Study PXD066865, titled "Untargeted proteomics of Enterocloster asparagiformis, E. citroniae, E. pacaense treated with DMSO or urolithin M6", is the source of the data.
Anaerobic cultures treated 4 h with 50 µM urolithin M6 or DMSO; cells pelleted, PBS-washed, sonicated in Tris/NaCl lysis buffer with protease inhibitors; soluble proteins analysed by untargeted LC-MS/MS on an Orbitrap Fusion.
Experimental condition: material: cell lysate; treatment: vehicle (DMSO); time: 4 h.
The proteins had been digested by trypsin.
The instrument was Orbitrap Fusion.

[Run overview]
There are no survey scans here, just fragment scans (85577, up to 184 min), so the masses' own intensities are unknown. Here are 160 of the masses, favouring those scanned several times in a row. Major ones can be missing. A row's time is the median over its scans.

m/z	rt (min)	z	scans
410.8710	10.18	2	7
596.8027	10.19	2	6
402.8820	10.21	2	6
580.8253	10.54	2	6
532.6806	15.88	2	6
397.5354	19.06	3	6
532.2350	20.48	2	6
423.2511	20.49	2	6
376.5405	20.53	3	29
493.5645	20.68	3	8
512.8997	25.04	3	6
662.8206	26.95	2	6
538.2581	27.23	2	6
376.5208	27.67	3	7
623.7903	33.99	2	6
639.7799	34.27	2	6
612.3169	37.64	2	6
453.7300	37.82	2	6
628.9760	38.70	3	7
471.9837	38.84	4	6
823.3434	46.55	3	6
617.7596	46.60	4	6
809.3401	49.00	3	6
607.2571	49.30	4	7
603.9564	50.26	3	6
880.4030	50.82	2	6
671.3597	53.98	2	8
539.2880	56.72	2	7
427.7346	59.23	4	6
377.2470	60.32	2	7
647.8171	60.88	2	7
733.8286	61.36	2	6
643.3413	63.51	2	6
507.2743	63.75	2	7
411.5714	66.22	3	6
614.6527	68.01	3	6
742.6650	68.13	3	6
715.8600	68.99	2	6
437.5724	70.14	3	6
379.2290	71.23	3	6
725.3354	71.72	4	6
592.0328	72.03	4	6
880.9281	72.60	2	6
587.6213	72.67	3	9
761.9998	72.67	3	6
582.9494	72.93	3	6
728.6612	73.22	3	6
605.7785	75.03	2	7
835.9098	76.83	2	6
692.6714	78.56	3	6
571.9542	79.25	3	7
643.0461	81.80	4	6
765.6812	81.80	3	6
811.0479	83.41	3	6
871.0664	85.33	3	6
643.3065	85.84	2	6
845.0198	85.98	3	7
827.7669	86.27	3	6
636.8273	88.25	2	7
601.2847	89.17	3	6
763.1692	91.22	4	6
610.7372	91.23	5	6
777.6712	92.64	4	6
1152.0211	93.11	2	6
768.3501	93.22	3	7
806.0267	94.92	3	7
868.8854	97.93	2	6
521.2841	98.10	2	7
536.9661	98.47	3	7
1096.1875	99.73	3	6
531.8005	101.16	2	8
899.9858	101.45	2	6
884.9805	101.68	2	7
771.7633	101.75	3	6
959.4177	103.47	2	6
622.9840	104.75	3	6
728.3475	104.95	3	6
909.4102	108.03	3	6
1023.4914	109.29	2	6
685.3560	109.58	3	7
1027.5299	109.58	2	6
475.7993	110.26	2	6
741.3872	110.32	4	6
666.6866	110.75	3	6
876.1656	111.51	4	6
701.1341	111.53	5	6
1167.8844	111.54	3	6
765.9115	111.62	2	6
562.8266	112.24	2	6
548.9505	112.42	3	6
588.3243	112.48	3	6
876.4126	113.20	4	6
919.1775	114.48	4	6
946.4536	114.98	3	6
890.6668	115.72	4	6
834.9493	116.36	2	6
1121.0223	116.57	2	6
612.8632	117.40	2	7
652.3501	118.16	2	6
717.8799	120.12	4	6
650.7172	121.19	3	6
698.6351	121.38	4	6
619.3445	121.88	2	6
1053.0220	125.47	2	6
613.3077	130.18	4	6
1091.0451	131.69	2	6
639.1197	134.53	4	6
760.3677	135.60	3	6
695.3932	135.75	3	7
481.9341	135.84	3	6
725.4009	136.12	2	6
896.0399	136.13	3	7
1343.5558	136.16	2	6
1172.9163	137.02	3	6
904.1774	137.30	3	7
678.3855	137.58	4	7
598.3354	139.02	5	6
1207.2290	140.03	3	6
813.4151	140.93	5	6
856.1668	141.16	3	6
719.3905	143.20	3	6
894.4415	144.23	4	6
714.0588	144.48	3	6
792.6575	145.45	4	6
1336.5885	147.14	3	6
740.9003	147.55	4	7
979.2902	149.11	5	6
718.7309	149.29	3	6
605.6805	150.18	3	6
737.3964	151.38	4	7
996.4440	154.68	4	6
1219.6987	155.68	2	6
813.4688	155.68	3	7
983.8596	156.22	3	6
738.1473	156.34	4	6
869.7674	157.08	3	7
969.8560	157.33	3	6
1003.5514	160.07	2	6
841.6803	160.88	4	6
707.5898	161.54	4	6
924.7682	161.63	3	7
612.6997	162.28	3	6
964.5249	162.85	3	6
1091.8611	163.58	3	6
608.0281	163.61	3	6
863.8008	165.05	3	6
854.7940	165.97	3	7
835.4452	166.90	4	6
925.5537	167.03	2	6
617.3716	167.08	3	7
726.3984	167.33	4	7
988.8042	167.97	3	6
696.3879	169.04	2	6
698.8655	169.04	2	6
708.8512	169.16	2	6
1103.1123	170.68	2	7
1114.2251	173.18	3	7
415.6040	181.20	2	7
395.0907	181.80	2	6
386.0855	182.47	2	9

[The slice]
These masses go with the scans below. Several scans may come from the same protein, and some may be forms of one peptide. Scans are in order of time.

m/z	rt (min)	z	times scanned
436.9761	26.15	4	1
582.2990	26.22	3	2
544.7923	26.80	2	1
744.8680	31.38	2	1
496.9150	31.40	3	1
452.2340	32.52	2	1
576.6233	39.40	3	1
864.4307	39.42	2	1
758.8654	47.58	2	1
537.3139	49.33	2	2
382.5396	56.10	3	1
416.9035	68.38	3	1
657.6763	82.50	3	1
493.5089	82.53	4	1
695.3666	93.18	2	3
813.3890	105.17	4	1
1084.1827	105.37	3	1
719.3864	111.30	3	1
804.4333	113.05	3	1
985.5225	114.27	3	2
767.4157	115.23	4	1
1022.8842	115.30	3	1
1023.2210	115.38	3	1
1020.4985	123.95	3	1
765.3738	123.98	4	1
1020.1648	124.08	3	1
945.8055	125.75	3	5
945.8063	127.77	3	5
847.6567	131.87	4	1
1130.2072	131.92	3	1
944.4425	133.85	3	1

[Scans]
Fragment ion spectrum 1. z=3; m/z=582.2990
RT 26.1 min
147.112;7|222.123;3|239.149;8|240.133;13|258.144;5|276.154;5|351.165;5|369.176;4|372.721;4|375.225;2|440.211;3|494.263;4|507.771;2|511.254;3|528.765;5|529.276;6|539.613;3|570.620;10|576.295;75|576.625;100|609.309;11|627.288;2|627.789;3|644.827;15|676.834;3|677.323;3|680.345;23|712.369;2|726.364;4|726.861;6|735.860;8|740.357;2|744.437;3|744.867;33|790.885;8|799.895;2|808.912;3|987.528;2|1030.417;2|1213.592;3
Annotation: 147.112 y1 +K | 276.154 y2 +E | 375.225 y3 +V | 744.437 y6 +NRV | 372.721 y6^2 | 987.528 y8 +NE | 494.263 y8^2 | 609.309 y10^2 +TE | 644.827 y11^2 +A | 680.345 y12^2 +A | 744.867 y13^2 +E | 808.912 y14^2 +K | 539.613 y14^3 | 799.895 b14^2 | 258.144 y2-H2O | 735.860 y13-H2O^2 | 239.149 b2-H2O | 240.133 b2-NH3 | 369.176 b3-NH3 | 440.211 b4-NH3 | 511.254 b5-NH3 | 740.357 b7-H2O | 627.288 b11-H2O^2 | 627.789 b11-NH3^2 | 676.834 b12-H2O^2 | 677.323 b12-NH3^2 | 726.364 b13-H2O^2 | 726.861 b13-NH3^2 | 790.885 b14-H2O^2 | 576.295 parent-H2O^3 | 576.625 parent-NH3^3
ID: QKEAATENENRVVEK (confidence 99%)
From: Trigger factor (tig, C0D191, [Clostridium] asparagiforme)

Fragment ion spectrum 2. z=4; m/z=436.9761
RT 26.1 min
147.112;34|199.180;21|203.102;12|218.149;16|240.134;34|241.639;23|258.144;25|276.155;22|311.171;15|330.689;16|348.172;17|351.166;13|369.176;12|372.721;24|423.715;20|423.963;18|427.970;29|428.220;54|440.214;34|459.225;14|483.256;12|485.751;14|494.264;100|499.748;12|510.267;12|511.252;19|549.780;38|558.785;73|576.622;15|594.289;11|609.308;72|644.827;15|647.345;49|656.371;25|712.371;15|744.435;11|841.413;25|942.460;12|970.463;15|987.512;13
The same neutral mass as scan 1, in a different charge state and at about the same time. The peaks in common include that scan's y1, y2, y6, y6^2, y8, y8^2, y10^2 and y11^2.
Annotation: 147.112 y1 +K | 276.155 y2 +E | 744.435 y6 | 372.721 y6^2 | 987.512 y8 +NE | 494.264 y8^2 | 558.785 y9^2 +E | 609.308 y10^2 +T | 644.827 y11^2 +A | 258.144 y2-H2O | 485.751 y8-NH3^2 | 549.780 y9-H2O^2 | 240.134 b2-NH3 | 369.176 b3-NH3 | 440.214 b4-NH3 | 510.267 b5-H2O | 511.252 b5-NH3
ID: QKEAATENENRVVEK (confidence 99%)
From: Trigger factor (tig, C0D191, [Clostridium] asparagiforme)

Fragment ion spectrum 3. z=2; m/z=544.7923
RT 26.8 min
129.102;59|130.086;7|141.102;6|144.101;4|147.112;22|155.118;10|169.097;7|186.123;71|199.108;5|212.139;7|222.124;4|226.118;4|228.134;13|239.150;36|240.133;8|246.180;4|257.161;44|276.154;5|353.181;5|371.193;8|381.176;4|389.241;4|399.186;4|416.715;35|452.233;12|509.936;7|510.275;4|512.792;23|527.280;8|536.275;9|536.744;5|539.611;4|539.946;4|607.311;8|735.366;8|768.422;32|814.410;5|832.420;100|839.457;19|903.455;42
Annotation: 147.112 y1 +K | 276.154 y2 +E | 389.241 y3 +I | 536.275 y4 +M(ox) | 607.311 y5 +A | 735.366 y6 +Q | 832.420 y7 +P | 416.715 y7^2 | 903.455 y8 +A | 452.233 y8^2 | 186.123 b2 +GK | 257.161 b3 +A | 129.102 y1-H2O | 130.086 y1-NH3 | 768.422 y7-CH4SO | 814.410 y7-H2O | 839.457 y8-CH4SO | 169.097 b2-NH3 | 239.150 b3-H2O | 240.133 b3-NH3 | 512.792 parent-CH4SO^2 | 226.118 int(PQ)
ID: GKAPQAM(ox)IEK (confidence 99%)
From: Trigger factor (tig, C0D191, [Clostridium] asparagiforme)

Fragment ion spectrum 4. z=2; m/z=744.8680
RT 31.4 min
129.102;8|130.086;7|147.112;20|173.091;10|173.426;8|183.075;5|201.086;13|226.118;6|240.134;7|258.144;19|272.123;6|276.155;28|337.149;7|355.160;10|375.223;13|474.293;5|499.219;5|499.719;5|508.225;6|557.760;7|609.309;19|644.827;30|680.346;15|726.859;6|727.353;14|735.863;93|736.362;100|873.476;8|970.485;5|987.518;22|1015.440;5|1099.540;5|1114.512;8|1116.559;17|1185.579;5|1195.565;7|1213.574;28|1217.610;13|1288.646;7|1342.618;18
Compared with scan 1, this peptide measures about 256.15 Da lighter. The peaks in common include that scan's y1, y2, y3, y8, y10^2, y11^2 and y12^2.
Annotation: 147.112 y1 +K | 276.155 y2 +E | 375.223 y3 +V | 474.293 y4 +V | 873.476 y7 +ENR | 987.518 y8 +N | 1116.559 y9 +E | 1217.610 y10 +T | 609.309 y10^2 | 1288.646 y11 +A | 644.827 y11^2 | 680.346 y12^2 +A | 201.086 b2 +EA | 272.123 b3 +A | 1015.440 b9 | 508.225 b9^2 | 1114.512 b10 +V | 557.760 b10^2 | 1213.574 b11 +V | 1342.618 b12 +E | 129.102 y1-H2O | 130.086 y1-NH3 | 258.144 y2-H2O | 970.485 y8-NH3 | 1099.540 y9-NH3 | 183.075 b2-H2O | 355.160 b4-H2O | 499.219 b9-H2O^2 | 1195.565 b11-H2O | 173.091 a2 | 1185.579 a11 | 735.863 parent-H2O^2 | 499.719 b9-H2O^2 M+1 | 736.362 parent-H2O^2 M+1
ID: EAATENENRVVEK (confidence 99%)
From: Trigger factor (tig, C0D191, [Clostridium] asparagiforme)

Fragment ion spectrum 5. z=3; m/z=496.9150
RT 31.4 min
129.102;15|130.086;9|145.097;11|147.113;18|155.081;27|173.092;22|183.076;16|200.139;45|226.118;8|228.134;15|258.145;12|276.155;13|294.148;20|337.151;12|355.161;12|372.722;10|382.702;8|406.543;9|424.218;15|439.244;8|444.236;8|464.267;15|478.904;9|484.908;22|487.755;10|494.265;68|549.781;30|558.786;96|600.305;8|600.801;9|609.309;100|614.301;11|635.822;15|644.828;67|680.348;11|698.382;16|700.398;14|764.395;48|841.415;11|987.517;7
Same neutral mass as scan 4, in a different charge state and at about the same time. Recurring here: that scan's y1, y2, y8, y10^2, y11^2 and y12^2.
Annotation: 147.113 y1 +K | 276.155 y2 +E | 372.722 y6^2 | 987.517 y8 +NE | 494.265 y8^2 | 558.786 y9^2 +E | 609.309 y10^2 +T | 406.543 y10^3 | 644.828 y11^2 +A | 680.348 y12^2 +A | 129.102 y1-H2O | 130.086 y1-NH3 | 258.145 y2-H2O | 549.781 y9-H2O^2 | 600.305 y10-H2O^2 | 600.801 y10-NH3^2 | 635.822 y11-H2O^2 | 183.076 b2-H2O | 355.161 b4-H2O | 173.092 a2
ID: EAATENENRVVEK (confidence 99%)
From: Trigger factor (tig, C0D191, [Clostridium] asparagiforme)

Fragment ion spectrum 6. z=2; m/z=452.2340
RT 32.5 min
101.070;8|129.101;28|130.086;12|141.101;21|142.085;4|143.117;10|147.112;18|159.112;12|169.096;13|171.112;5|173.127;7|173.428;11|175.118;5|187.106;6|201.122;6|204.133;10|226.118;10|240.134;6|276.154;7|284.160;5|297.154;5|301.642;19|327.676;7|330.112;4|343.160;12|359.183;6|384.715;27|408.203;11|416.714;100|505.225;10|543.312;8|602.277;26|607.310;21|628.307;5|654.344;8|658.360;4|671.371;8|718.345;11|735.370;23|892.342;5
Relative to scan 3, this peptide measures about 185.12 Da lighter. Shared peaks include scan 3's y1, y2, y5, y6 and y7^2.
Annotation: 147.112 y1 +K | 276.154 y2 +E | 607.310 y5 +AM(ox)I | 735.370 y6 +Q | 416.714 y7^2 +P | 169.096 b2 +AP | 297.154 b3 +Q | 628.307 b6 +AM(ox)I | 129.101 y1-H2O | 130.086 y1-NH3 | 543.312 y5-CH4SO | 671.371 y6-CH4SO | 718.345 y6-NH3 | 359.183 y6-H2O^2 | 384.715 y7-CH4SO^2 | 408.203 y7-NH3^2 | 141.101 a2 | 226.118 int(PQ) | 101.070 imm(Q)
ID: APQAM(ox)IEK (confidence 99%)
From: Trigger factor (tig, C0D191, [Clostridium] asparagiforme)

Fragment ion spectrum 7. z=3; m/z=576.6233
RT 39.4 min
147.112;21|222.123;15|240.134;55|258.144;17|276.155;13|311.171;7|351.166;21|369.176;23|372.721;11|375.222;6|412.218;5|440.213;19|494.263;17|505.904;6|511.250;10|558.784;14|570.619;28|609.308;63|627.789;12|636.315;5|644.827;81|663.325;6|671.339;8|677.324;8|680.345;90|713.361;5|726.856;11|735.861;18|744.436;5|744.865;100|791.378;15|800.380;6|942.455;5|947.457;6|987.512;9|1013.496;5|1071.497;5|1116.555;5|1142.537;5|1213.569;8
Relative to scan 1, this peptide measures about 17.03 Da lighter. Recurring here: that scan's y6, y6^2, y8, y8^2, y10^2, y11^2, y12^2 and y13^2. Moved by the same mass, divided by the ion's charge: scan 1's b14^2 to 791.378.
Annotation: 147.112 y1 +K | 276.155 y2 +E | 375.222 y3 +V | 744.436 y6 +NRV | 372.721 y6^2 | 987.512 y8 +NE | 494.263 y8^2 | 1116.555 y9 +E | 558.784 y9^2 | 609.308 y10^2 +T | 644.827 y11^2 +A | 680.345 y12^2 +A | 744.865 y13^2 +E | 240.134 b2 +(pyro)-QK | 369.176 b3 +E | 440.213 b4 +A | 511.250 b5 +A | 627.789 b11^2 | 677.324 b12^2 +V | 726.856 b13^2 +V | 791.378 b14^2 +E | 258.144 y2-H2O | 636.315 y11-NH3^2 | 671.339 y12-H2O^2 | 735.861 y13-H2O^2 | 222.123 b2-H2O | 351.166 b3-H2O | 412.218 a4 | 570.619 parent-H2O^3
ID: (pyro)-QKEAATENENRVVEK (confidence 99%)
From: Trigger factor (tig, C0D191, [Clostridium] asparagiforme)

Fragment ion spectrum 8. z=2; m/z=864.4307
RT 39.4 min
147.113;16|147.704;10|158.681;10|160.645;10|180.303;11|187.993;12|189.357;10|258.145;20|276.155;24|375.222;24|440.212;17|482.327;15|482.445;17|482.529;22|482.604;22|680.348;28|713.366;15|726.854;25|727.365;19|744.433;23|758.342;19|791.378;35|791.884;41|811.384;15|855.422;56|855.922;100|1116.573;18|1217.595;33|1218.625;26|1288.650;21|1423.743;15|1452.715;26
The same neutral mass as scan 7, in a different charge state and at about the same time. Shared peaks include that scan's b13^2, b14^2, y1, y2, y3, y6, y9 and y12^2.
Annotation: 147.113 y1 +K | 276.155 y2 +E | 375.222 y3 +V | 744.433 y6 +NRV | 1116.573 y9 +ENE | 1217.595 y10 +T | 1288.650 y11 +A | 680.348 y12^2 +A | 440.212 b4 | 1452.715 b13 | 726.854 b13^2 | 791.378 b14^2 +E | 258.145 y2-H2O | 855.422 parent-H2O^2 | 855.922 parent-NH3^2 | 791.884 b14^2 M+1
ID: (pyro)-QKEAATENENRVVEK (confidence 99%)
From: Trigger factor (tig, C0D191, [Clostridium] asparagiforme)

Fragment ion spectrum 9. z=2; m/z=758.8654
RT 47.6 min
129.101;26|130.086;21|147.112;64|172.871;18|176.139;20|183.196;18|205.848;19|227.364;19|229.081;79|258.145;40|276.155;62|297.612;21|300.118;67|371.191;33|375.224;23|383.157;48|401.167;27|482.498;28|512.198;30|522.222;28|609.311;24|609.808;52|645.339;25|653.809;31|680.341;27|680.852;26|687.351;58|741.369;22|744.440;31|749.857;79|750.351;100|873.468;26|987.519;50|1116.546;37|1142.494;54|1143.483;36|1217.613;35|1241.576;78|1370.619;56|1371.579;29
Against scan 5, the neutral mass is about 27.99 Da heavier. The peaks in common include scan 5's y1, y2, y8, y10^2 and y12^2.
Annotation: 147.112 y1 +K | 276.155 y2 +E | 375.224 y3 +V | 744.440 y6 +NRV | 873.468 y7 +E | 987.519 y8 +N | 1116.546 y9 +E | 1217.613 y10 +T | 609.311 y10^2 | 680.341 y12^2 +AA | 229.081 b2 +(fo)-EA | 300.118 b3 +A | 401.167 b4 +T | 522.222 b9^2 | 1142.494 b10 +V | 1241.576 b11 +V | 1370.619 b12 +E | 129.101 y1-H2O | 130.086 y1-NH3 | 258.145 y2-H2O | 383.157 b4-H2O | 512.198 b5-H2O | 749.857 parent-H2O^2 | 750.351 parent-NH3^2
ID: (fo)-EAATENENRVVEK (confidence 90%)
From: Trigger factor (tig, C0D191, [Clostridium] asparagiforme)

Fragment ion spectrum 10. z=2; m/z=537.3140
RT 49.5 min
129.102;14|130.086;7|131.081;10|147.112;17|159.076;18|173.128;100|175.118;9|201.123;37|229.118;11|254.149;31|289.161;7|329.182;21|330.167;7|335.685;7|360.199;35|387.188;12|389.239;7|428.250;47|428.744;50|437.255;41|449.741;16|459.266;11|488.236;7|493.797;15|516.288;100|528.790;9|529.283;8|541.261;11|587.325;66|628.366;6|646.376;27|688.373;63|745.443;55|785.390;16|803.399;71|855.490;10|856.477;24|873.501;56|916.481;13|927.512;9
Annotation: 147.112 y1 +K | 389.239 y3 +LE | 646.376 y5 +EK | 745.443 y6 +V | 873.501 y7 +Q | 437.255 y7^2 | 493.797 y8^2 +L | 201.123 b2 +SL | 329.182 b3 +Q | 428.250 b4 +V | 927.512 b8 | 129.102 y1-H2O | 130.086 y1-NH3 | 628.366 y5-H2O | 855.490 y7-H2O | 856.477 y7-NH3 | 428.744 y7-NH3^2 | 173.128 a2 | 229.118 int(VE)
ID: SLQVEKLEK (confidence 99%)
From: Trigger factor (tig, C0D191, [Clostridium] asparagiforme)

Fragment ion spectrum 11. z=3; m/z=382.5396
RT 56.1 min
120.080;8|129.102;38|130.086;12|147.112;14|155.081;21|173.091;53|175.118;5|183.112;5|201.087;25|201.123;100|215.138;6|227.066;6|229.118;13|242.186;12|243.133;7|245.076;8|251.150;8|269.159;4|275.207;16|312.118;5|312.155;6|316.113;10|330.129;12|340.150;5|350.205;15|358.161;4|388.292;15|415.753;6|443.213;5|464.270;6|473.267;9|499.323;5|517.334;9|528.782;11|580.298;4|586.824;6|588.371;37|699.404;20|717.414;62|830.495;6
Annotation: 147.112 y1 +K | 275.207 y2 +K | 388.292 y3 +L | 517.334 y4 +E | 588.371 y5 +A | 717.414 y6 +E | 830.495 y7 +I | 415.753 y7^2 | 473.267 y8^2 +D | 201.087 b2 +AE | 316.113 b3 +D | 129.102 y1-H2O | 130.086 y1-NH3 | 499.323 y4-H2O | 699.404 y6-H2O | 350.205 y6-H2O^2 | 528.782 y9-H2O^2 | 173.091 a2 | 201.123 int(DI-CO) | 215.138 int(IE-CO) | 227.066 int(ED-H2O) | 229.118 int(DI) | 242.186 int(LK) | 243.133 int(IE) | 245.076 int(ED) | 312.118 int(EAE-H2O) | 330.129 int(EAE) | 340.150 int(EDI-H2O) | 358.161 int(EDI) | 443.213 int(IEAE)
ID: AEDIEAELKK (confidence 99%)
From: Trigger factor (tig, C0D191, [Clostridium] asparagiforme)

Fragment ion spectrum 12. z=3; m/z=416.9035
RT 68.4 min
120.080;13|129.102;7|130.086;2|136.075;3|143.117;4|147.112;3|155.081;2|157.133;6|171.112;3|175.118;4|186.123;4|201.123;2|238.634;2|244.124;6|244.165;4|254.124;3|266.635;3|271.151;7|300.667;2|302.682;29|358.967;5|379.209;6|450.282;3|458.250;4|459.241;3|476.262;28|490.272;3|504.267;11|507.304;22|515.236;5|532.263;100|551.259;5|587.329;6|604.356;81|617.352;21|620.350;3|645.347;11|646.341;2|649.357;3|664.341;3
Annotation: 147.112 y1 +K | 450.282 y3 +FR | 507.304 y4 +G | 604.356 y5 +P | 302.682 y5^2 | 271.151 b2 +NR | 532.263 b4 +FN | 266.635 b4^2 | 645.347 b5 +I | 129.102 y1-H2O | 130.086 y1-NH3 | 490.272 y4-NH3 | 587.329 y5-NH3 | 254.124 b2-NH3 | 515.236 b4-NH3 | 504.267 a4 | 617.352 a5 | 155.081 int(PG) | 458.250 int(PGFR) | 120.080 imm(F)
ID: NRFNIPGFRK (confidence 99%)
From: Trigger factor (tig, C0D191, [Clostridium] asparagiforme)

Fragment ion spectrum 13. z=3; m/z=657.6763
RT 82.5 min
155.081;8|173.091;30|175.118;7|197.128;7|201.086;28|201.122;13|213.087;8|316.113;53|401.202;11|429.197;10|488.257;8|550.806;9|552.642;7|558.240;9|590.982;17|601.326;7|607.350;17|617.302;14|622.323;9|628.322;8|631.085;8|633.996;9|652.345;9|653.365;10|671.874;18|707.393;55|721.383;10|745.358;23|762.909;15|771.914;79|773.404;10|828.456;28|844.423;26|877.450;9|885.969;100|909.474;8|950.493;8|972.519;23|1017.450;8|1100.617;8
Against scan 11, this peptide measures about 825.41 Da heavier. Shared peaks include scan 11's b2 and b3. Shifted by that mass, divided by the ion's charge: scan 11's y1 to 972.519 (y8 here), y2 to 1100.617 (y9 here), y7^2 to 828.456 (y14^2 here), y8^2 to 885.969 (y15^2 here).
Annotation: 175.118 y1 +R | 488.257 y4 +QNA | 617.302 y5 +E | 745.358 y6 +Q | 844.423 y7 +V | 972.519 y8 +K | 1100.617 y9 +K | 550.806 y9^2 | 607.350 y10^2 +L | 671.874 y11^2 +E | 707.393 y12^2 +A | 771.914 y13^2 +E | 828.456 y14^2 +I | 552.642 y14^3 | 885.969 y15^2 +D | 590.982 y15^3 | 950.493 y16^2 +E | 633.996 y16^3 | 201.086 b2 +AE | 316.113 b3 +D | 429.197 b4 +I | 558.240 b5 +E | 762.909 y13-H2O^2 | 877.450 y15-NH3^2 | 173.091 a2 | 401.202 a4
ID: AEDIEAELKKVQEQNAR (confidence 99%)
From: Trigger factor (tig, C0D191, [Clostridium] asparagiforme)

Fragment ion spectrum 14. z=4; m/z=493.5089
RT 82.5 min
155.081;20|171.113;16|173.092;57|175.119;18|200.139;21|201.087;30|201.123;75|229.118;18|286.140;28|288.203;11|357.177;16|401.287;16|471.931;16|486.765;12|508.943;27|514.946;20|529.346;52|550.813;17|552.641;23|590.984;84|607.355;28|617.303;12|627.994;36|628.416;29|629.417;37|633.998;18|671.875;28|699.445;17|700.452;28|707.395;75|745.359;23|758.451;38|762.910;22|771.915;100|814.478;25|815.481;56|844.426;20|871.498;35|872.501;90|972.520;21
The same neutral mass as scan 13, at another charge and at about the same time. Shared peaks include that scan's y9^2, y10^2, y11^2, y12^2, y13^2, y14^3, y15^3 and y16^3.
Annotation: 175.119 y1 +R | 617.303 y5 | 745.359 y6 +Q | 844.426 y7 +V | 972.520 y8 +K | 486.765 y8^2 | 550.813 y9^2 +K | 607.355 y10^2 +L | 671.875 y11^2 +E | 707.395 y12^2 +A | 471.931 y12^3 | 771.915 y13^2 +E | 514.946 y13^3 | 552.641 y14^3 +I | 590.984 y15^3 +D | 633.998 y16^3 +E | 201.087 b2 +AE | 762.910 y13-H2O^2 | 173.092 a2 | 201.123 int(DI-CO) | 229.118 int(DI) | 357.177 int(VQE)
ID: AEDIEAELKKVQEQNAR (confidence 99%)
From: Trigger factor (tig, C0D191, [Clostridium] asparagiforme)

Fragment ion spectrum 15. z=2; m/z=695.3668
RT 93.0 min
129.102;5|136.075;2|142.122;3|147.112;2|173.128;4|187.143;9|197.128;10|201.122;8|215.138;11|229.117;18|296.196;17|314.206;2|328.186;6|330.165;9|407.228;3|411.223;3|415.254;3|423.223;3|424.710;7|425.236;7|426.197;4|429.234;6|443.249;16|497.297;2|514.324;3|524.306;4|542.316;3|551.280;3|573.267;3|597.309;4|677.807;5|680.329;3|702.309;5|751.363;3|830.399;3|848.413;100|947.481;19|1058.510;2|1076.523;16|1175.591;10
Annotation: 147.112 y1 +K | 423.223 y3 +FE | 551.280 y4 +Q | 680.329 y5 +E | 751.363 y6 +A | 848.413 y7 +P | 424.710 y7^2 | 947.481 y8 +V | 1076.523 y9 +E | 1175.591 y10 +V | 215.138 b2 +LT | 314.206 b3 +V | 443.249 b4 +E | 542.316 b5 +V | 129.102 y1-H2O | 830.399 y7-H2O | 1058.510 y9-H2O | 197.128 b2-H2O | 296.196 b3-H2O | 425.236 b4-H2O | 524.306 b5-H2O | 187.143 a2 | 415.254 a4 | 514.324 a5 | 173.128 int(TV-CO) | 201.122 int(TV) | 229.117 int(VE) | 328.186 int(VEV) | 330.165 int(TVE) | 426.197 int(PAEQ) | 429.234 int(TVEV) | 573.267 int(PAEQF) | 702.309 int(PAEQFE)
ID: LTVEVPAEQFEK (confidence 99%)
From: Trigger factor (tig, C0D191, [Clostridium] asparagiforme)

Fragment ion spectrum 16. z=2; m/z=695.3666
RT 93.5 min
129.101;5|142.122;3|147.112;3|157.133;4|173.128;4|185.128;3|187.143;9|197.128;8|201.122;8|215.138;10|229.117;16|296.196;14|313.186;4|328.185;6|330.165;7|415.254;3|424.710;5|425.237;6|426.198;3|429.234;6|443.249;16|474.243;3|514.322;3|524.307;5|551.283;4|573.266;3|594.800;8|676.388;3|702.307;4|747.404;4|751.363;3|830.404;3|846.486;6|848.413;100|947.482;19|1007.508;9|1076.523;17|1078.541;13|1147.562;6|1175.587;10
The same precursor as scan 15 and at about the same time. The peaks in common include that scan's y1, y4, y6, y7, y7^2, y8, y9 and y10.
Annotation: 147.112 y1 +K | 551.283 y4 +QFE | 751.363 y6 +AE | 848.413 y7 +P | 424.710 y7^2 | 947.482 y8 +V | 474.243 y8^2 | 1076.523 y9 +E | 1175.587 y10 +V | 215.138 b2 +LT | 443.249 b4 +VE | 129.101 y1-H2O | 830.404 y7-H2O | 197.128 b2-H2O | 296.196 b3-H2O | 425.237 b4-H2O | 524.307 b5-H2O | 187.143 a2 | 415.254 a4 | 173.128 int(TV-CO) | 201.122 int(TV) | 229.117 int(VE) | 328.185 int(VEV) | 330.165 int(TVE) | 426.198 int(PAEQ) | 429.234 int(TVEV) | 573.266 int(PAEQF) | 702.307 int(PAEQFE)
ID: LTVEVPAEQFEK (confidence 99%)
From: Trigger factor (tig, C0D191, [Clostridium] asparagiforme)

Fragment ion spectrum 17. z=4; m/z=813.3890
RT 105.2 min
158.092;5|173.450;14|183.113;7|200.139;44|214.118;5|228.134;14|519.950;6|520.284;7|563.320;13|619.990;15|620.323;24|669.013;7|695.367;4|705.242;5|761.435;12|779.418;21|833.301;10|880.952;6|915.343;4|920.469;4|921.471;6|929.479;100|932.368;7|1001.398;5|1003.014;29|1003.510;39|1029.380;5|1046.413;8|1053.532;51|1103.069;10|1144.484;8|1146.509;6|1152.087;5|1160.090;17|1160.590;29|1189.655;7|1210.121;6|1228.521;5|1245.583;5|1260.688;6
Annotation: 563.320 y5 | 1189.655 y11 | 1260.688 y12 +A | 880.952 y16^2 | 929.479 y17^2 +P | 619.990 y17^3 | 1003.014 y18^2 +F | 669.013 y18^3 | 1053.532 y19^2 +T | 1103.069 y20^2 +V | 1160.090 y21^2 +N | 228.134 b2 +NI | 833.301 b7 | 932.368 b8 +V | 1046.413 b9 +N | 920.469 y17-H2O^2 | 915.343 b8-NH3 | 1029.380 b9-NH3 | 1228.521 b11-H2O | 200.139 a2 | 214.118 int(VN) | 620.323 y17^3 M+1 | 1003.510 y18^2 M+1 | 1160.590 y21^2 M+1
ID: NIGEEC[+58.0055]EVNVTFPAEYHAAELANKPATFK (confidence 90%)
From: Trigger factor (tig, C0D191, [Clostridium] asparagiforme)

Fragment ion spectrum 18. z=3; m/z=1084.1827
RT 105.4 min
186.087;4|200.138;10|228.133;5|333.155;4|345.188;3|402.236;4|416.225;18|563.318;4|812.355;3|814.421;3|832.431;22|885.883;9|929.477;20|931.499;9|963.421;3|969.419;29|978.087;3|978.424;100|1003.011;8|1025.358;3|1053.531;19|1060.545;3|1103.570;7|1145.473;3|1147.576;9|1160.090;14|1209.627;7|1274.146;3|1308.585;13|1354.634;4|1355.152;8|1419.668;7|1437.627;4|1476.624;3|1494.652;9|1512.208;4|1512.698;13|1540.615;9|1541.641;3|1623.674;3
The same neutral mass as scan 17, at another charge and at about the same time. Recurring here: that scan's b2, y5, y17^2, y18^2, y19^2 and y21^2.
Annotation: 563.318 y5 | 929.477 y17^2 | 1003.011 y18^2 +F | 1053.531 y19^2 +T | 1160.090 y21^2 +NV | 1209.627 y22^2 +V | 1274.146 y23^2 +E | 1512.208 y27^2 | 228.133 b2 +NI | 1145.473 b10 | 1419.668 b26-H2O^2 | 200.138 a2 | 1512.698 y27^2 M+1
ID: NIGEEC[+58.0055]EVNVTFPAEYHAAELANKPATFK (confidence 90%)
From: Trigger factor (tig, C0D191, [Clostridium] asparagiforme)

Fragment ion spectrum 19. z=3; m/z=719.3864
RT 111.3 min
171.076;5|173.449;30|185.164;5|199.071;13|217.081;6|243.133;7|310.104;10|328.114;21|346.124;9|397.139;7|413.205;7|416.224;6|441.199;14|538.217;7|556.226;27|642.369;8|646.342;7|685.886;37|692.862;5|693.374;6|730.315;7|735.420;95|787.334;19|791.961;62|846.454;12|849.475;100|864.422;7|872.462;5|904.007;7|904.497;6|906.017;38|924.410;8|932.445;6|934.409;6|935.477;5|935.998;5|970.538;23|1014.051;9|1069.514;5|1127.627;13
Annotation: 646.342 y5 | 846.454 y7 +SI | 1127.627 y10 +PAI | 642.369 y11^2 +R | 685.886 y12^2 +S | 735.420 y13^2 +V | 791.961 y14^2 +I | 849.475 y15^2 +D | 906.017 y16^2 +L | 970.538 y17^2 +E | 1014.051 y18^2 +S | 217.081 b2 +ES | 346.124 b3 +E | 199.071 b2-H2O | 328.114 b3-H2O | 441.199 b4-H2O | 556.226 b5-H2O | 243.133 int(EL)
ID: ESELDIVSRPAISIEQIEK (confidence 99%)
From: Trigger factor (tig, C0D191, [Clostridium] asparagiforme)

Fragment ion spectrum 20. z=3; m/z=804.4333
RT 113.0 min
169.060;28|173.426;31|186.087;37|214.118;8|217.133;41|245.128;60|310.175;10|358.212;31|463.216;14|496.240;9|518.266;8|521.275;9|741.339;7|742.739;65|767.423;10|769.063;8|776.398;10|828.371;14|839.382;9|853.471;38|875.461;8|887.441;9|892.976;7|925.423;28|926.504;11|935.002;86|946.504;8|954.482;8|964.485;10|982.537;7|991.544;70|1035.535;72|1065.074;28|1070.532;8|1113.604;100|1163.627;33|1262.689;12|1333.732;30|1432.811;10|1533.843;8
Annotation: 310.175 y2 +YK | 496.240 y4 +GE | 1035.535 y9 | 518.266 y9^2 | 1163.627 y10 +K | 1262.689 y11 +V | 1333.732 y12 +A | 1432.811 y13 +V | 1533.843 y14 +T | 767.423 y14^2 | 853.471 y16^2 +TA | 935.002 y17^2 +Y | 991.544 y18^2 +I | 1065.074 y19^2 +F | 1113.604 y20^2 +P | 742.739 y20^3 | 186.087 b2 +GQ | 982.537 y18-H2O^2 | 169.060 b2-NH3 | 892.976 b17-H2O^2 | 217.133 int(PF-CO) | 245.128 int(PF) | 358.212 int(PFI) | 463.216 int(LGEY) | 521.275 int(PFIY)
ID: GQPFIYTATVAVKPEVTLGEYK (confidence 99%)
From: Trigger factor (tig, C0D191, [Clostridium] asparagiforme)

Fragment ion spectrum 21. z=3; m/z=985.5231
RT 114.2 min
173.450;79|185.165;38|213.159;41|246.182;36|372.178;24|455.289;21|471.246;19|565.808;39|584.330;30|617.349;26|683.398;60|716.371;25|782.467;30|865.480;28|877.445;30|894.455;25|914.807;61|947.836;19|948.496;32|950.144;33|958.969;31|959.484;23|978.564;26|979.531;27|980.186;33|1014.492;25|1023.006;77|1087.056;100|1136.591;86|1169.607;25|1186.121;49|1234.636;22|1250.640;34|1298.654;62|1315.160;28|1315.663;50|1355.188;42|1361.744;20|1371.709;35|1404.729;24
Annotation: 246.182 y2 +VK | 617.349 y5 +EEI | 565.808 y9^2 | 716.371 y12^2 +VSD | 894.455 y15^2 +NIE | 958.969 y16^2 +E | 1023.006 y17^2 +Q | 1087.056 y18^2 +K | 1136.591 y19^2 +V | 1186.121 y20^2 +V | 1250.640 y21^2 +E | 1315.160 y22^2 +E | 1371.709 y23^2 +L | 914.807 y23^3 | 947.836 y24^3 +V | 213.159 b2 +LV | 455.289 b4 +LE | 584.330 b5 +E | 683.398 b6 +V | 782.467 b7 +V | 1169.607 b20^2 | 1298.654 b22^2 +EE | 1355.188 b23^2 +I | 1404.729 b24^2 +V | 1014.492 y17-NH3^2 | 185.165 a2 | 979.531 parent-H2O^3 | 372.178 int(LEE) | 471.246 int(VLEE) | 1315.663 y22^2 M+1
ID: LVLEEVVKQENIEVSDERLDEEIVK (confidence 99%)
From: Trigger factor (tig, C0D191, [Clostridium] asparagiforme)

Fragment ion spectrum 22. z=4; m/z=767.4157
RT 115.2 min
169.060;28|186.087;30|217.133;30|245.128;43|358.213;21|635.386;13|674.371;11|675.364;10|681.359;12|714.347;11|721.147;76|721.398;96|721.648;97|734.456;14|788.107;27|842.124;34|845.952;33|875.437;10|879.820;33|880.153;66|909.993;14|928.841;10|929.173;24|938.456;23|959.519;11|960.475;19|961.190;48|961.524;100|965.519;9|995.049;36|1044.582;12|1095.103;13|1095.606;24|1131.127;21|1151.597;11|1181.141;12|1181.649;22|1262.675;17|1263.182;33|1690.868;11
Compared with scan 20, this peptide measures about 655.36 Da heavier. Shared peaks include scan 20's b2. Shifted by that mass, divided by the ion's charge: that scan's y2 to 965.519 (y8 here), y4 to 1151.597 (y10 here), y9 to 1690.868 (y15 here), y9^2 to 845.952 (y15^2 here), y14^2 to 1095.103 (y20^2 here).
Annotation: 674.371 y6 | 965.519 y8 +YK | 1151.597 y10 +GE | 1690.868 y15 | 845.952 y15^2 | 909.993 y16^2 +K | 959.519 y17^2 +V | 995.049 y18^2 +A | 1044.582 y19^2 +V | 1095.103 y20^2 +T | 1181.141 y22^2 +TA | 1262.675 y23^2 +Y | 842.124 y23^3 | 879.820 y24^3 +I | 928.841 y25^3 +F | 961.190 y26^3 +P | 721.147 y26^4 | 186.087 b2 +GQ | 169.060 b2-NH3 | 358.213 int(PFI) | 721.398 y26^4 M+1 | 721.648 y26^4 M+2 | 880.153 y24^3 M+1 | 929.173 y25^3 M+1 | 961.524 y26^3 M+1 | 1095.606 y20^2 M+1 | 1181.649 y22^2 M+1 | 1263.182 y23^2 M+1
ID: GQPFIYTATVAVKPEVTLGEYKGLEVEK (confidence 99%)
From: Trigger factor (tig, C0D191, [Clostridium] asparagiforme)

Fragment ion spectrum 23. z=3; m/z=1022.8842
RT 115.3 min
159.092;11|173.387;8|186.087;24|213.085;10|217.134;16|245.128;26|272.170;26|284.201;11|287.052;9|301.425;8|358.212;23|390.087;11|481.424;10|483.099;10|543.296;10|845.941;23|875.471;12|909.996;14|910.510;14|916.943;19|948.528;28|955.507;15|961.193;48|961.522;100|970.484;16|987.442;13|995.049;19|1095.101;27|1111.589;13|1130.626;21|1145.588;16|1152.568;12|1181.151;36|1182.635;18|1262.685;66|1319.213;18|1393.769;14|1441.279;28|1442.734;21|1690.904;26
Same neutral mass as scan 22, at another charge and at about the same time. Shared peaks include scan 22's y15, y15^2, y16^2, y18^2, y20^2, y22^2, y23^2 and y26^3.
Annotation: 1690.904 y15 | 845.941 y15^2 | 909.996 y16^2 +K | 995.049 y18^2 +AV | 1095.101 y20^2 +TV | 1130.626 y21^2 +A | 1181.151 y22^2 +T | 1262.685 y23^2 +Y | 1319.213 y24^2 +I | 1441.279 y26^2 +PF | 961.193 y26^3 | 186.087 b2 +GQ | 543.296 b5 +PFI | 358.212 int(PFI) | 961.522 y26^3 M+1
ID: GQPFIYTATVAVKPEVTLGEYKGLEVEK (confidence 90%)
From: Trigger factor (tig, C0D191, [Clostridium] asparagiforme)

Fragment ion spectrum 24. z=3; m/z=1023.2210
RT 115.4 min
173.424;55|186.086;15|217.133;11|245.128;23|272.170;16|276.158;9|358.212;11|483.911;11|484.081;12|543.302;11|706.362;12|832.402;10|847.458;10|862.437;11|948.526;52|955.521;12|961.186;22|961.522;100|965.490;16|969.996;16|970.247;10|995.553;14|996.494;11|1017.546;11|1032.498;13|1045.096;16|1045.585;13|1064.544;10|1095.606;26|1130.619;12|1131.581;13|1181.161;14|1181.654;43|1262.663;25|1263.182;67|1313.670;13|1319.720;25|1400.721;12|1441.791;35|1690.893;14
Annotation: 276.158 y2 +EK | 1690.893 y15 | 1130.619 y21^2 | 1181.161 y22^2 +T | 1262.663 y23^2 +Y | 186.086 b2 +GQ | 543.302 b5 +PFI | 706.362 b6 +Y | 1131.581 b11-H2O | 1181.654 y22^2 M+1
ID: GQPFIYTATVAVKPEVTLGEYKGLEVEK selected as M+1 (confidence 60%)
From: Trigger factor (tig, C0D191, [Clostridium] asparagiforme), if the peptide is right

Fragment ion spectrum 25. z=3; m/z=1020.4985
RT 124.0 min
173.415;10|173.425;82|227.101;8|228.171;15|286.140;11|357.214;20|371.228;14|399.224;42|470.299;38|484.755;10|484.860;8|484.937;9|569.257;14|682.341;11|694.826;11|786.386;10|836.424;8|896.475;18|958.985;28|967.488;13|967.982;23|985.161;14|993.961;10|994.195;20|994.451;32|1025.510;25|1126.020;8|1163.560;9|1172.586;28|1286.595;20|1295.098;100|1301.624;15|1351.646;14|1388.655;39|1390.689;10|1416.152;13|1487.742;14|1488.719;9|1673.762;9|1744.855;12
Annotation: 682.341 y5 | 896.475 y7 +TL | 1025.510 y8 +E | 1172.586 y9 +F | 1301.624 y10 +E | 1388.655 y11 +S | 694.826 y11^2 | 1487.742 y12 +V | 1744.855 y15 +AGE | 1295.098 y22^2 | 1351.646 y23^2 +I | 1416.152 y24^2 +E | 228.171 b2 +VK | 357.214 b3 +E | 470.299 b4 +I | 786.386 b14^2 | 1286.595 y22-NH3^2 | 227.101 int(PE) | 286.140 int(GEV) | 371.228 int(KEI) | 569.257 int(PELND)
ID: VKEIPELNDEFAGEVSEFETLDEYKK selected as M+1 (confidence 90%)
From: Trigger factor (tig, C0D191, [Clostridium] asparagiforme)

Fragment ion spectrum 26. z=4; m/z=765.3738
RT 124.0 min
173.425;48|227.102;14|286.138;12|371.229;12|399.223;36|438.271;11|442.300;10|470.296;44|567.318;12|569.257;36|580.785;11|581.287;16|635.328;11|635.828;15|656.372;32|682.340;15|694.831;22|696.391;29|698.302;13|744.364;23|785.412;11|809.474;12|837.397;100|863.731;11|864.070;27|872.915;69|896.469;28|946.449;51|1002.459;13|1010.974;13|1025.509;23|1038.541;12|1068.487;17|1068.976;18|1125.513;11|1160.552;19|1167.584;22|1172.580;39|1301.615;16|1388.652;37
Annotation: 438.271 y3 +YKK | 567.318 y4 +E | 682.340 y5 +D | 896.469 y7 +TL | 1025.509 y8 +E | 1172.580 y9 +F | 1301.615 y10 +E | 1388.652 y11 +S | 694.831 y11^2 | 744.364 y12^2 +V | 837.397 y14^2 +GE | 872.915 y15^2 +A | 946.449 y16^2 +F | 1010.974 y17^2 +E | 1068.487 y18^2 +D | 1125.513 y19^2 +N | 863.731 y22^3 +PEL | 470.296 b4 | 696.391 b6 +PE | 809.474 b7 +L | 1038.541 b9 +ND | 1167.584 b10 +E | 1002.459 y17-NH3^2 | 442.300 a4 | 227.102 int(PE) | 286.138 int(GEV) | 371.229 int(KEI) | 569.257 int(PELND) | 698.302 int(PELNDE) | 864.070 y22^3 M+1
ID: VKEIPELNDEFAGEVSEFETLDEYKK (confidence 99%)
From: Trigger factor (tig, C0D191, [Clostridium] asparagiforme)

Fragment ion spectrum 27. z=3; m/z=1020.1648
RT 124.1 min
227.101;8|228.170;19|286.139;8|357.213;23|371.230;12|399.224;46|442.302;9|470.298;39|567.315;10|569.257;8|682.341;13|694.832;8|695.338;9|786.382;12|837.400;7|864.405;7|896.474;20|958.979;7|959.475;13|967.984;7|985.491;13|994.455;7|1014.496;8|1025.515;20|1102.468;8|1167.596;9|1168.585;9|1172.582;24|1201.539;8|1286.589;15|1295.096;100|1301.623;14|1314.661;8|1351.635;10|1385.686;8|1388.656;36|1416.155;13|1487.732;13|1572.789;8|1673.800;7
Same neutral mass as scan 26, in a different charge state and at about the same time. The peaks in common include scan 26's y5, y7, y8, y9, y10, y11, y11^2 and y14^2.
Annotation: 567.315 y4 | 682.341 y5 +D | 896.474 y7 +TL | 1025.515 y8 +E | 1172.582 y9 +F | 1301.623 y10 +E | 1388.656 y11 +S | 694.832 y11^2 | 1487.732 y12 +V | 1673.800 y14 +GE | 837.400 y14^2 | 1295.096 y22^2 | 1351.635 y23^2 +I | 1416.155 y24^2 +E | 228.170 b2 +VK | 357.213 b3 +E | 470.298 b4 +I | 1167.596 b10 | 1314.661 b11 +F | 1385.686 b12 +A | 786.382 b14^2 +GE | 864.405 y15-NH3^2 | 1286.589 y22-NH3^2 | 442.302 a4 | 1014.496 parent-NH3^3 | 227.101 int(PE) | 286.139 int(GEV) | 371.230 int(KEI) | 569.257 int(PELND) | 695.338 y11^2 M+1
ID: VKEIPELNDEFAGEVSEFETLDEYKK (confidence 99%)
From: Trigger factor (tig, C0D191, [Clostridium] asparagiforme)

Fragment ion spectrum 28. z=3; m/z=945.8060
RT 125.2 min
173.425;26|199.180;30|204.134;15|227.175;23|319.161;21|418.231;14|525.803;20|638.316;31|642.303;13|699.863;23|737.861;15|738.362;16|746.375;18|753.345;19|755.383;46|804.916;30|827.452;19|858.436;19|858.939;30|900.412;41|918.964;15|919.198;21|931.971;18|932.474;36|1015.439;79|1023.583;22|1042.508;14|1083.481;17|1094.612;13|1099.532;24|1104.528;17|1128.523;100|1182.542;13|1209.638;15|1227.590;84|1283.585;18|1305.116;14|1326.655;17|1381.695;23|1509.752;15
Annotation: 204.134 y2 +GK | 319.161 y3 +D | 418.231 y4 +V | 638.316 y6 +GY | 753.345 y7 +D | 900.412 y8 +F | 1015.439 y9 +D | 1128.523 y10 +I | 1227.590 y11 +V | 1326.655 y12 +V | 1305.116 y24^2 | 227.175 b2 +LL | 827.452 b7 | 1023.583 b9 +PV | 1094.612 b10 +A | 1209.638 b11 +D | 1381.695 b13 +GD | 1509.752 b14 +Q | 755.383 b14^2 | 804.916 b15^2 +V | 746.375 b14-H2O^2 | 199.180 a2
ID: LLTVEDRPVADGDQVVIDFDGYVDGK (confidence 99%)
From: Trigger factor (tig, C0D191, [Clostridium] asparagiforme)

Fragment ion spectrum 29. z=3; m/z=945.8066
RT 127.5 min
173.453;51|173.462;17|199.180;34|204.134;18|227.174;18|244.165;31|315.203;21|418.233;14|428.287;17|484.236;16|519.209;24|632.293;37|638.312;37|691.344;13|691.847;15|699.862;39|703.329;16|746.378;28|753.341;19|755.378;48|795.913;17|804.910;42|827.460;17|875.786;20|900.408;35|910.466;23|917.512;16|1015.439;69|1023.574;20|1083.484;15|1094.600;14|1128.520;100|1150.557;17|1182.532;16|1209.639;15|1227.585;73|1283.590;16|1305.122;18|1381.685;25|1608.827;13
The same precursor as scan 28, but 2 min later. Shared peaks include that scan's y4, y6, y7, y8, y9, y10, y11 and y24^2.
Annotation: 204.134 y2 +GK | 418.233 y4 +VD | 638.312 y6 +GY | 753.341 y7 +D | 900.408 y8 +F | 1015.439 y9 +D | 1128.520 y10 +I | 1227.585 y11 +V | 1305.122 y24^2 | 227.174 b2 +LL | 827.460 b7 | 1023.574 b9 +PV | 1094.600 b10 +A | 1209.639 b11 +D | 1381.685 b13 +GD | 691.344 b13^2 | 755.378 b14^2 +Q | 1608.827 b15 +V | 804.910 b15^2 | 746.378 b14-H2O^2 | 795.913 b15-H2O^2 | 199.180 a2 | 691.847 b13^2 M+1
ID: LLTVEDRPVADGDQVVIDFDGYVDGK (confidence 99%)
From: Trigger factor (tig, C0D191, [Clostridium] asparagiforme)

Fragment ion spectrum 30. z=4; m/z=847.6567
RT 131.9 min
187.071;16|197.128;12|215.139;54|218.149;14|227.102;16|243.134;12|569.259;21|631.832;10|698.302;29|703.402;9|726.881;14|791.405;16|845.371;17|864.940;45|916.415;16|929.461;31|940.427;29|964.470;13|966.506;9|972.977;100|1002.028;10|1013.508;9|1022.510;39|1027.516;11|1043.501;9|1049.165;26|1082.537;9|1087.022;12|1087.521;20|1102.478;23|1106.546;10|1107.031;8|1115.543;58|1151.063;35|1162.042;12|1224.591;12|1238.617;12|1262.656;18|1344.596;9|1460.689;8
Annotation: 218.149 y2 +AK | 703.402 y6 | 1238.617 y10 | 726.881 y12^2 +TL | 791.405 y13^2 +E | 864.940 y14^2 +F | 929.461 y15^2 +E | 972.977 y16^2 +S | 1022.510 y17^2 +V | 1087.022 y18^2 +E | 1115.543 y19^2 +G | 1151.063 y20^2 +A | 1224.591 y21^2 +F | 1049.165 y27^3 | 243.134 b2 +EI | 940.427 b8 | 1344.596 b12 | 964.470 y16-NH3^2 | 1013.508 y17-H2O^2 | 1106.546 y19-H2O^2 | 1107.031 y19-NH3^2 | 215.139 a2 | 187.071 int(GE) | 227.102 int(PE) | 569.259 int(PELND) | 698.302 int(PELNDE) | 1087.521 y18^2 M+1
ID: EIPELNDEFAGEVSEFETLDEYKKDIEAK (confidence 99%)
From: Trigger factor (tig, C0D191, [Clostridium] asparagiforme)

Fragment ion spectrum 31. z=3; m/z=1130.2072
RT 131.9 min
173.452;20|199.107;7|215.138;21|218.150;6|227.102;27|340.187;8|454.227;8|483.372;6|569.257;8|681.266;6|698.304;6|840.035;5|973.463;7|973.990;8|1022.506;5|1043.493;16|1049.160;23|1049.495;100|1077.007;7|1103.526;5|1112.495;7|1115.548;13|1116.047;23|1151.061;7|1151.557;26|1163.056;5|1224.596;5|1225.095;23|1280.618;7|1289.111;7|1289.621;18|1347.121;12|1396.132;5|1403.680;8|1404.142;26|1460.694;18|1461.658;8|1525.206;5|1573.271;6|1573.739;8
Compared with scan 30, this peptide measures about 1.00 Da heavier. The peaks in common include scan 30's y2, y17^2, y19^2, y20^2 and y21^2. Moved by the same mass, divided by the ion's charge: that scan's y27^3 to 1049.495.
Annotation: 218.150 y2 +AK | 1022.506 y17^2 | 1115.548 y19^2 +GE | 1151.061 y20^2 +A | 1224.596 y21^2 +F | 1289.111 y22^2 +E | 1404.142 y24^2 +N(deam)D | 1460.694 y25^2 +L | 1525.206 y26^2 +E | 1573.739 y27^2 +P | 1049.495 y27^3 | 340.187 b3 +EIP | 215.138 a2 | 1116.047 y19^2 M+1 | 1289.621 y22^2 M+1
ID: EIPELN(deam)DEFAGEVSEFETLDEYKKDIEAK (confidence 75%); else EIPELNDEFAGEVSEFETLDEYKKDIEAK selected as M+1 (confidence 15%)
From: Trigger factor (tig, C0D191, [Clostridium] asparagiforme)

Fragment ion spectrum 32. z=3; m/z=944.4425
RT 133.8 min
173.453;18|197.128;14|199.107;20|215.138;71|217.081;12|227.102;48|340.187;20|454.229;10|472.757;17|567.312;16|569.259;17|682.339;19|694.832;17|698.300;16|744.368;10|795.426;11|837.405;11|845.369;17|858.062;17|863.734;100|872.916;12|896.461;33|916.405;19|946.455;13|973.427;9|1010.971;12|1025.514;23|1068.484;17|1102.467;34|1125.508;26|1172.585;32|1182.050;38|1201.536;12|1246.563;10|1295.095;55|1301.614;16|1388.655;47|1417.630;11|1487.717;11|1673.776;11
Against scan 26, this peptide measures about 227.16 Da lighter. Shared peaks include that scan's y12^2, y14^2, y15^2, y16^2, y17^2, y18^2, y19^2 and y22^3.
Annotation: 567.312 y4 | 682.339 y5 +D | 795.426 y6 +L | 1025.514 y8 +ET | 1172.585 y9 +F | 1301.614 y10 +E | 1388.655 y11 +S | 694.832 y11^2 | 1487.717 y12 +V | 744.368 y12^2 | 1673.776 y14 +GE | 837.405 y14^2 | 872.916 y15^2 +A | 946.455 y16^2 +F | 1010.971 y17^2 +E | 1068.484 y18^2 +D | 1125.508 y19^2 +N | 1182.050 y20^2 +L | 1246.563 y21^2 +E | 1295.095 y22^2 +P | 863.734 y22^3 | 340.187 b3 +EIP | 215.138 a2 | 199.107 int(PE-CO) | 217.081 int(SE) | 227.102 int(PE) | 454.229 int(PELN) | 569.259 int(PELND) | 698.300 int(PELNDE)
ID: EIPELNDEFAGEVSEFETLDEYKK (confidence 99%)
From: Trigger factor (tig, C0D191, [Clostridium] asparagiforme)

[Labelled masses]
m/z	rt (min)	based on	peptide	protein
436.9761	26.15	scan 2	QKEAATENENRVVEK	tig
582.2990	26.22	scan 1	QKEAATENENRVVEK	tig
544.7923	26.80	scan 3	GKAPQAM(ox)IEK	tig
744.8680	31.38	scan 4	EAATENENRVVEK	tig
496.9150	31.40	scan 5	EAATENENRVVEK	tig
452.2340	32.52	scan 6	APQAM(ox)IEK	tig
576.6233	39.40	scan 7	(pyro)-QKEAATENENRVVEK	tig
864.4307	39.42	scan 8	(pyro)-QKEAATENENRVVEK	tig
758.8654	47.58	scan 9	(fo)-EAATENENRVVEK	tig
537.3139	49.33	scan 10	SLQVEKLEK	tig
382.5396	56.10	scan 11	AEDIEAELKK	tig
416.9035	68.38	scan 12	NRFNIPGFRK	tig
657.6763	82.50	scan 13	AEDIEAELKKVQEQNAR	tig
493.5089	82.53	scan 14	AEDIEAELKKVQEQNAR	tig
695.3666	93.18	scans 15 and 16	LTVEVPAEQFEK	tig
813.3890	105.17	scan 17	NIGEEC[+58.0055]EVNVTFPAEYHAAELANKPATFK	tig
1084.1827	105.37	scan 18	NIGEEC[+58.0055]EVNVTFPAEYHAAELANKPATFK	tig
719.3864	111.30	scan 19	ESELDIVSRPAISIEQIEK	tig
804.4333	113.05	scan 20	GQPFIYTATVAVKPEVTLGEYK	tig
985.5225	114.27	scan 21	LVLEEVVKQENIEVSDERLDEEIVK	tig
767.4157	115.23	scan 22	GQPFIYTATVAVKPEVTLGEYKGLEVEK	tig
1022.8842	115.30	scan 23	GQPFIYTATVAVKPEVTLGEYKGLEVEK	tig
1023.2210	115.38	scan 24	GQPFIYTATVAVKPEVTLGEYKGLEVEK selected as M+1 (uncertain)	tig, if the peptide is right
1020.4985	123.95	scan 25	VKEIPELNDEFAGEVSEFETLDEYKK selected as M+1	tig
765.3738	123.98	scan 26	VKEIPELNDEFAGEVSEFETLDEYKK	tig
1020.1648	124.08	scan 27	VKEIPELNDEFAGEVSEFETLDEYKK	tig
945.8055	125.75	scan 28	LLTVEDRPVADGDQVVIDFDGYVDGK	tig
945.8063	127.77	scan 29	LLTVEDRPVADGDQVVIDFDGYVDGK	tig
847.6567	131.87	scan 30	EIPELNDEFAGEVSEFETLDEYKKDIEAK	tig
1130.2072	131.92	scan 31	EIPELN(deam)DEFAGEVSEFETLDEYKKDIEAK (uncertain)	tig
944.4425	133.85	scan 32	EIPELNDEFAGEVSEFETLDEYKK	tig

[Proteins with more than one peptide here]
- Scans 1, 2, 3, 4, 5, 6, 7, 8, 9, 10, 11, 12, 13, 14, 15, 16, 17, 18, 19, 20, 21, 22, 23, 25, 26, 27, 28, 29, 30, 31 and 32: 18 peptides of Trigger factor (tig, C0D191, [Clostridium] asparagiforme). These scans cover residues 2-10, 15-26, 37-56, 82-128, 135-177, 208-236, 244-274, 280-294 and 360-384 of its 428 residues. Scan 24 may belong here too.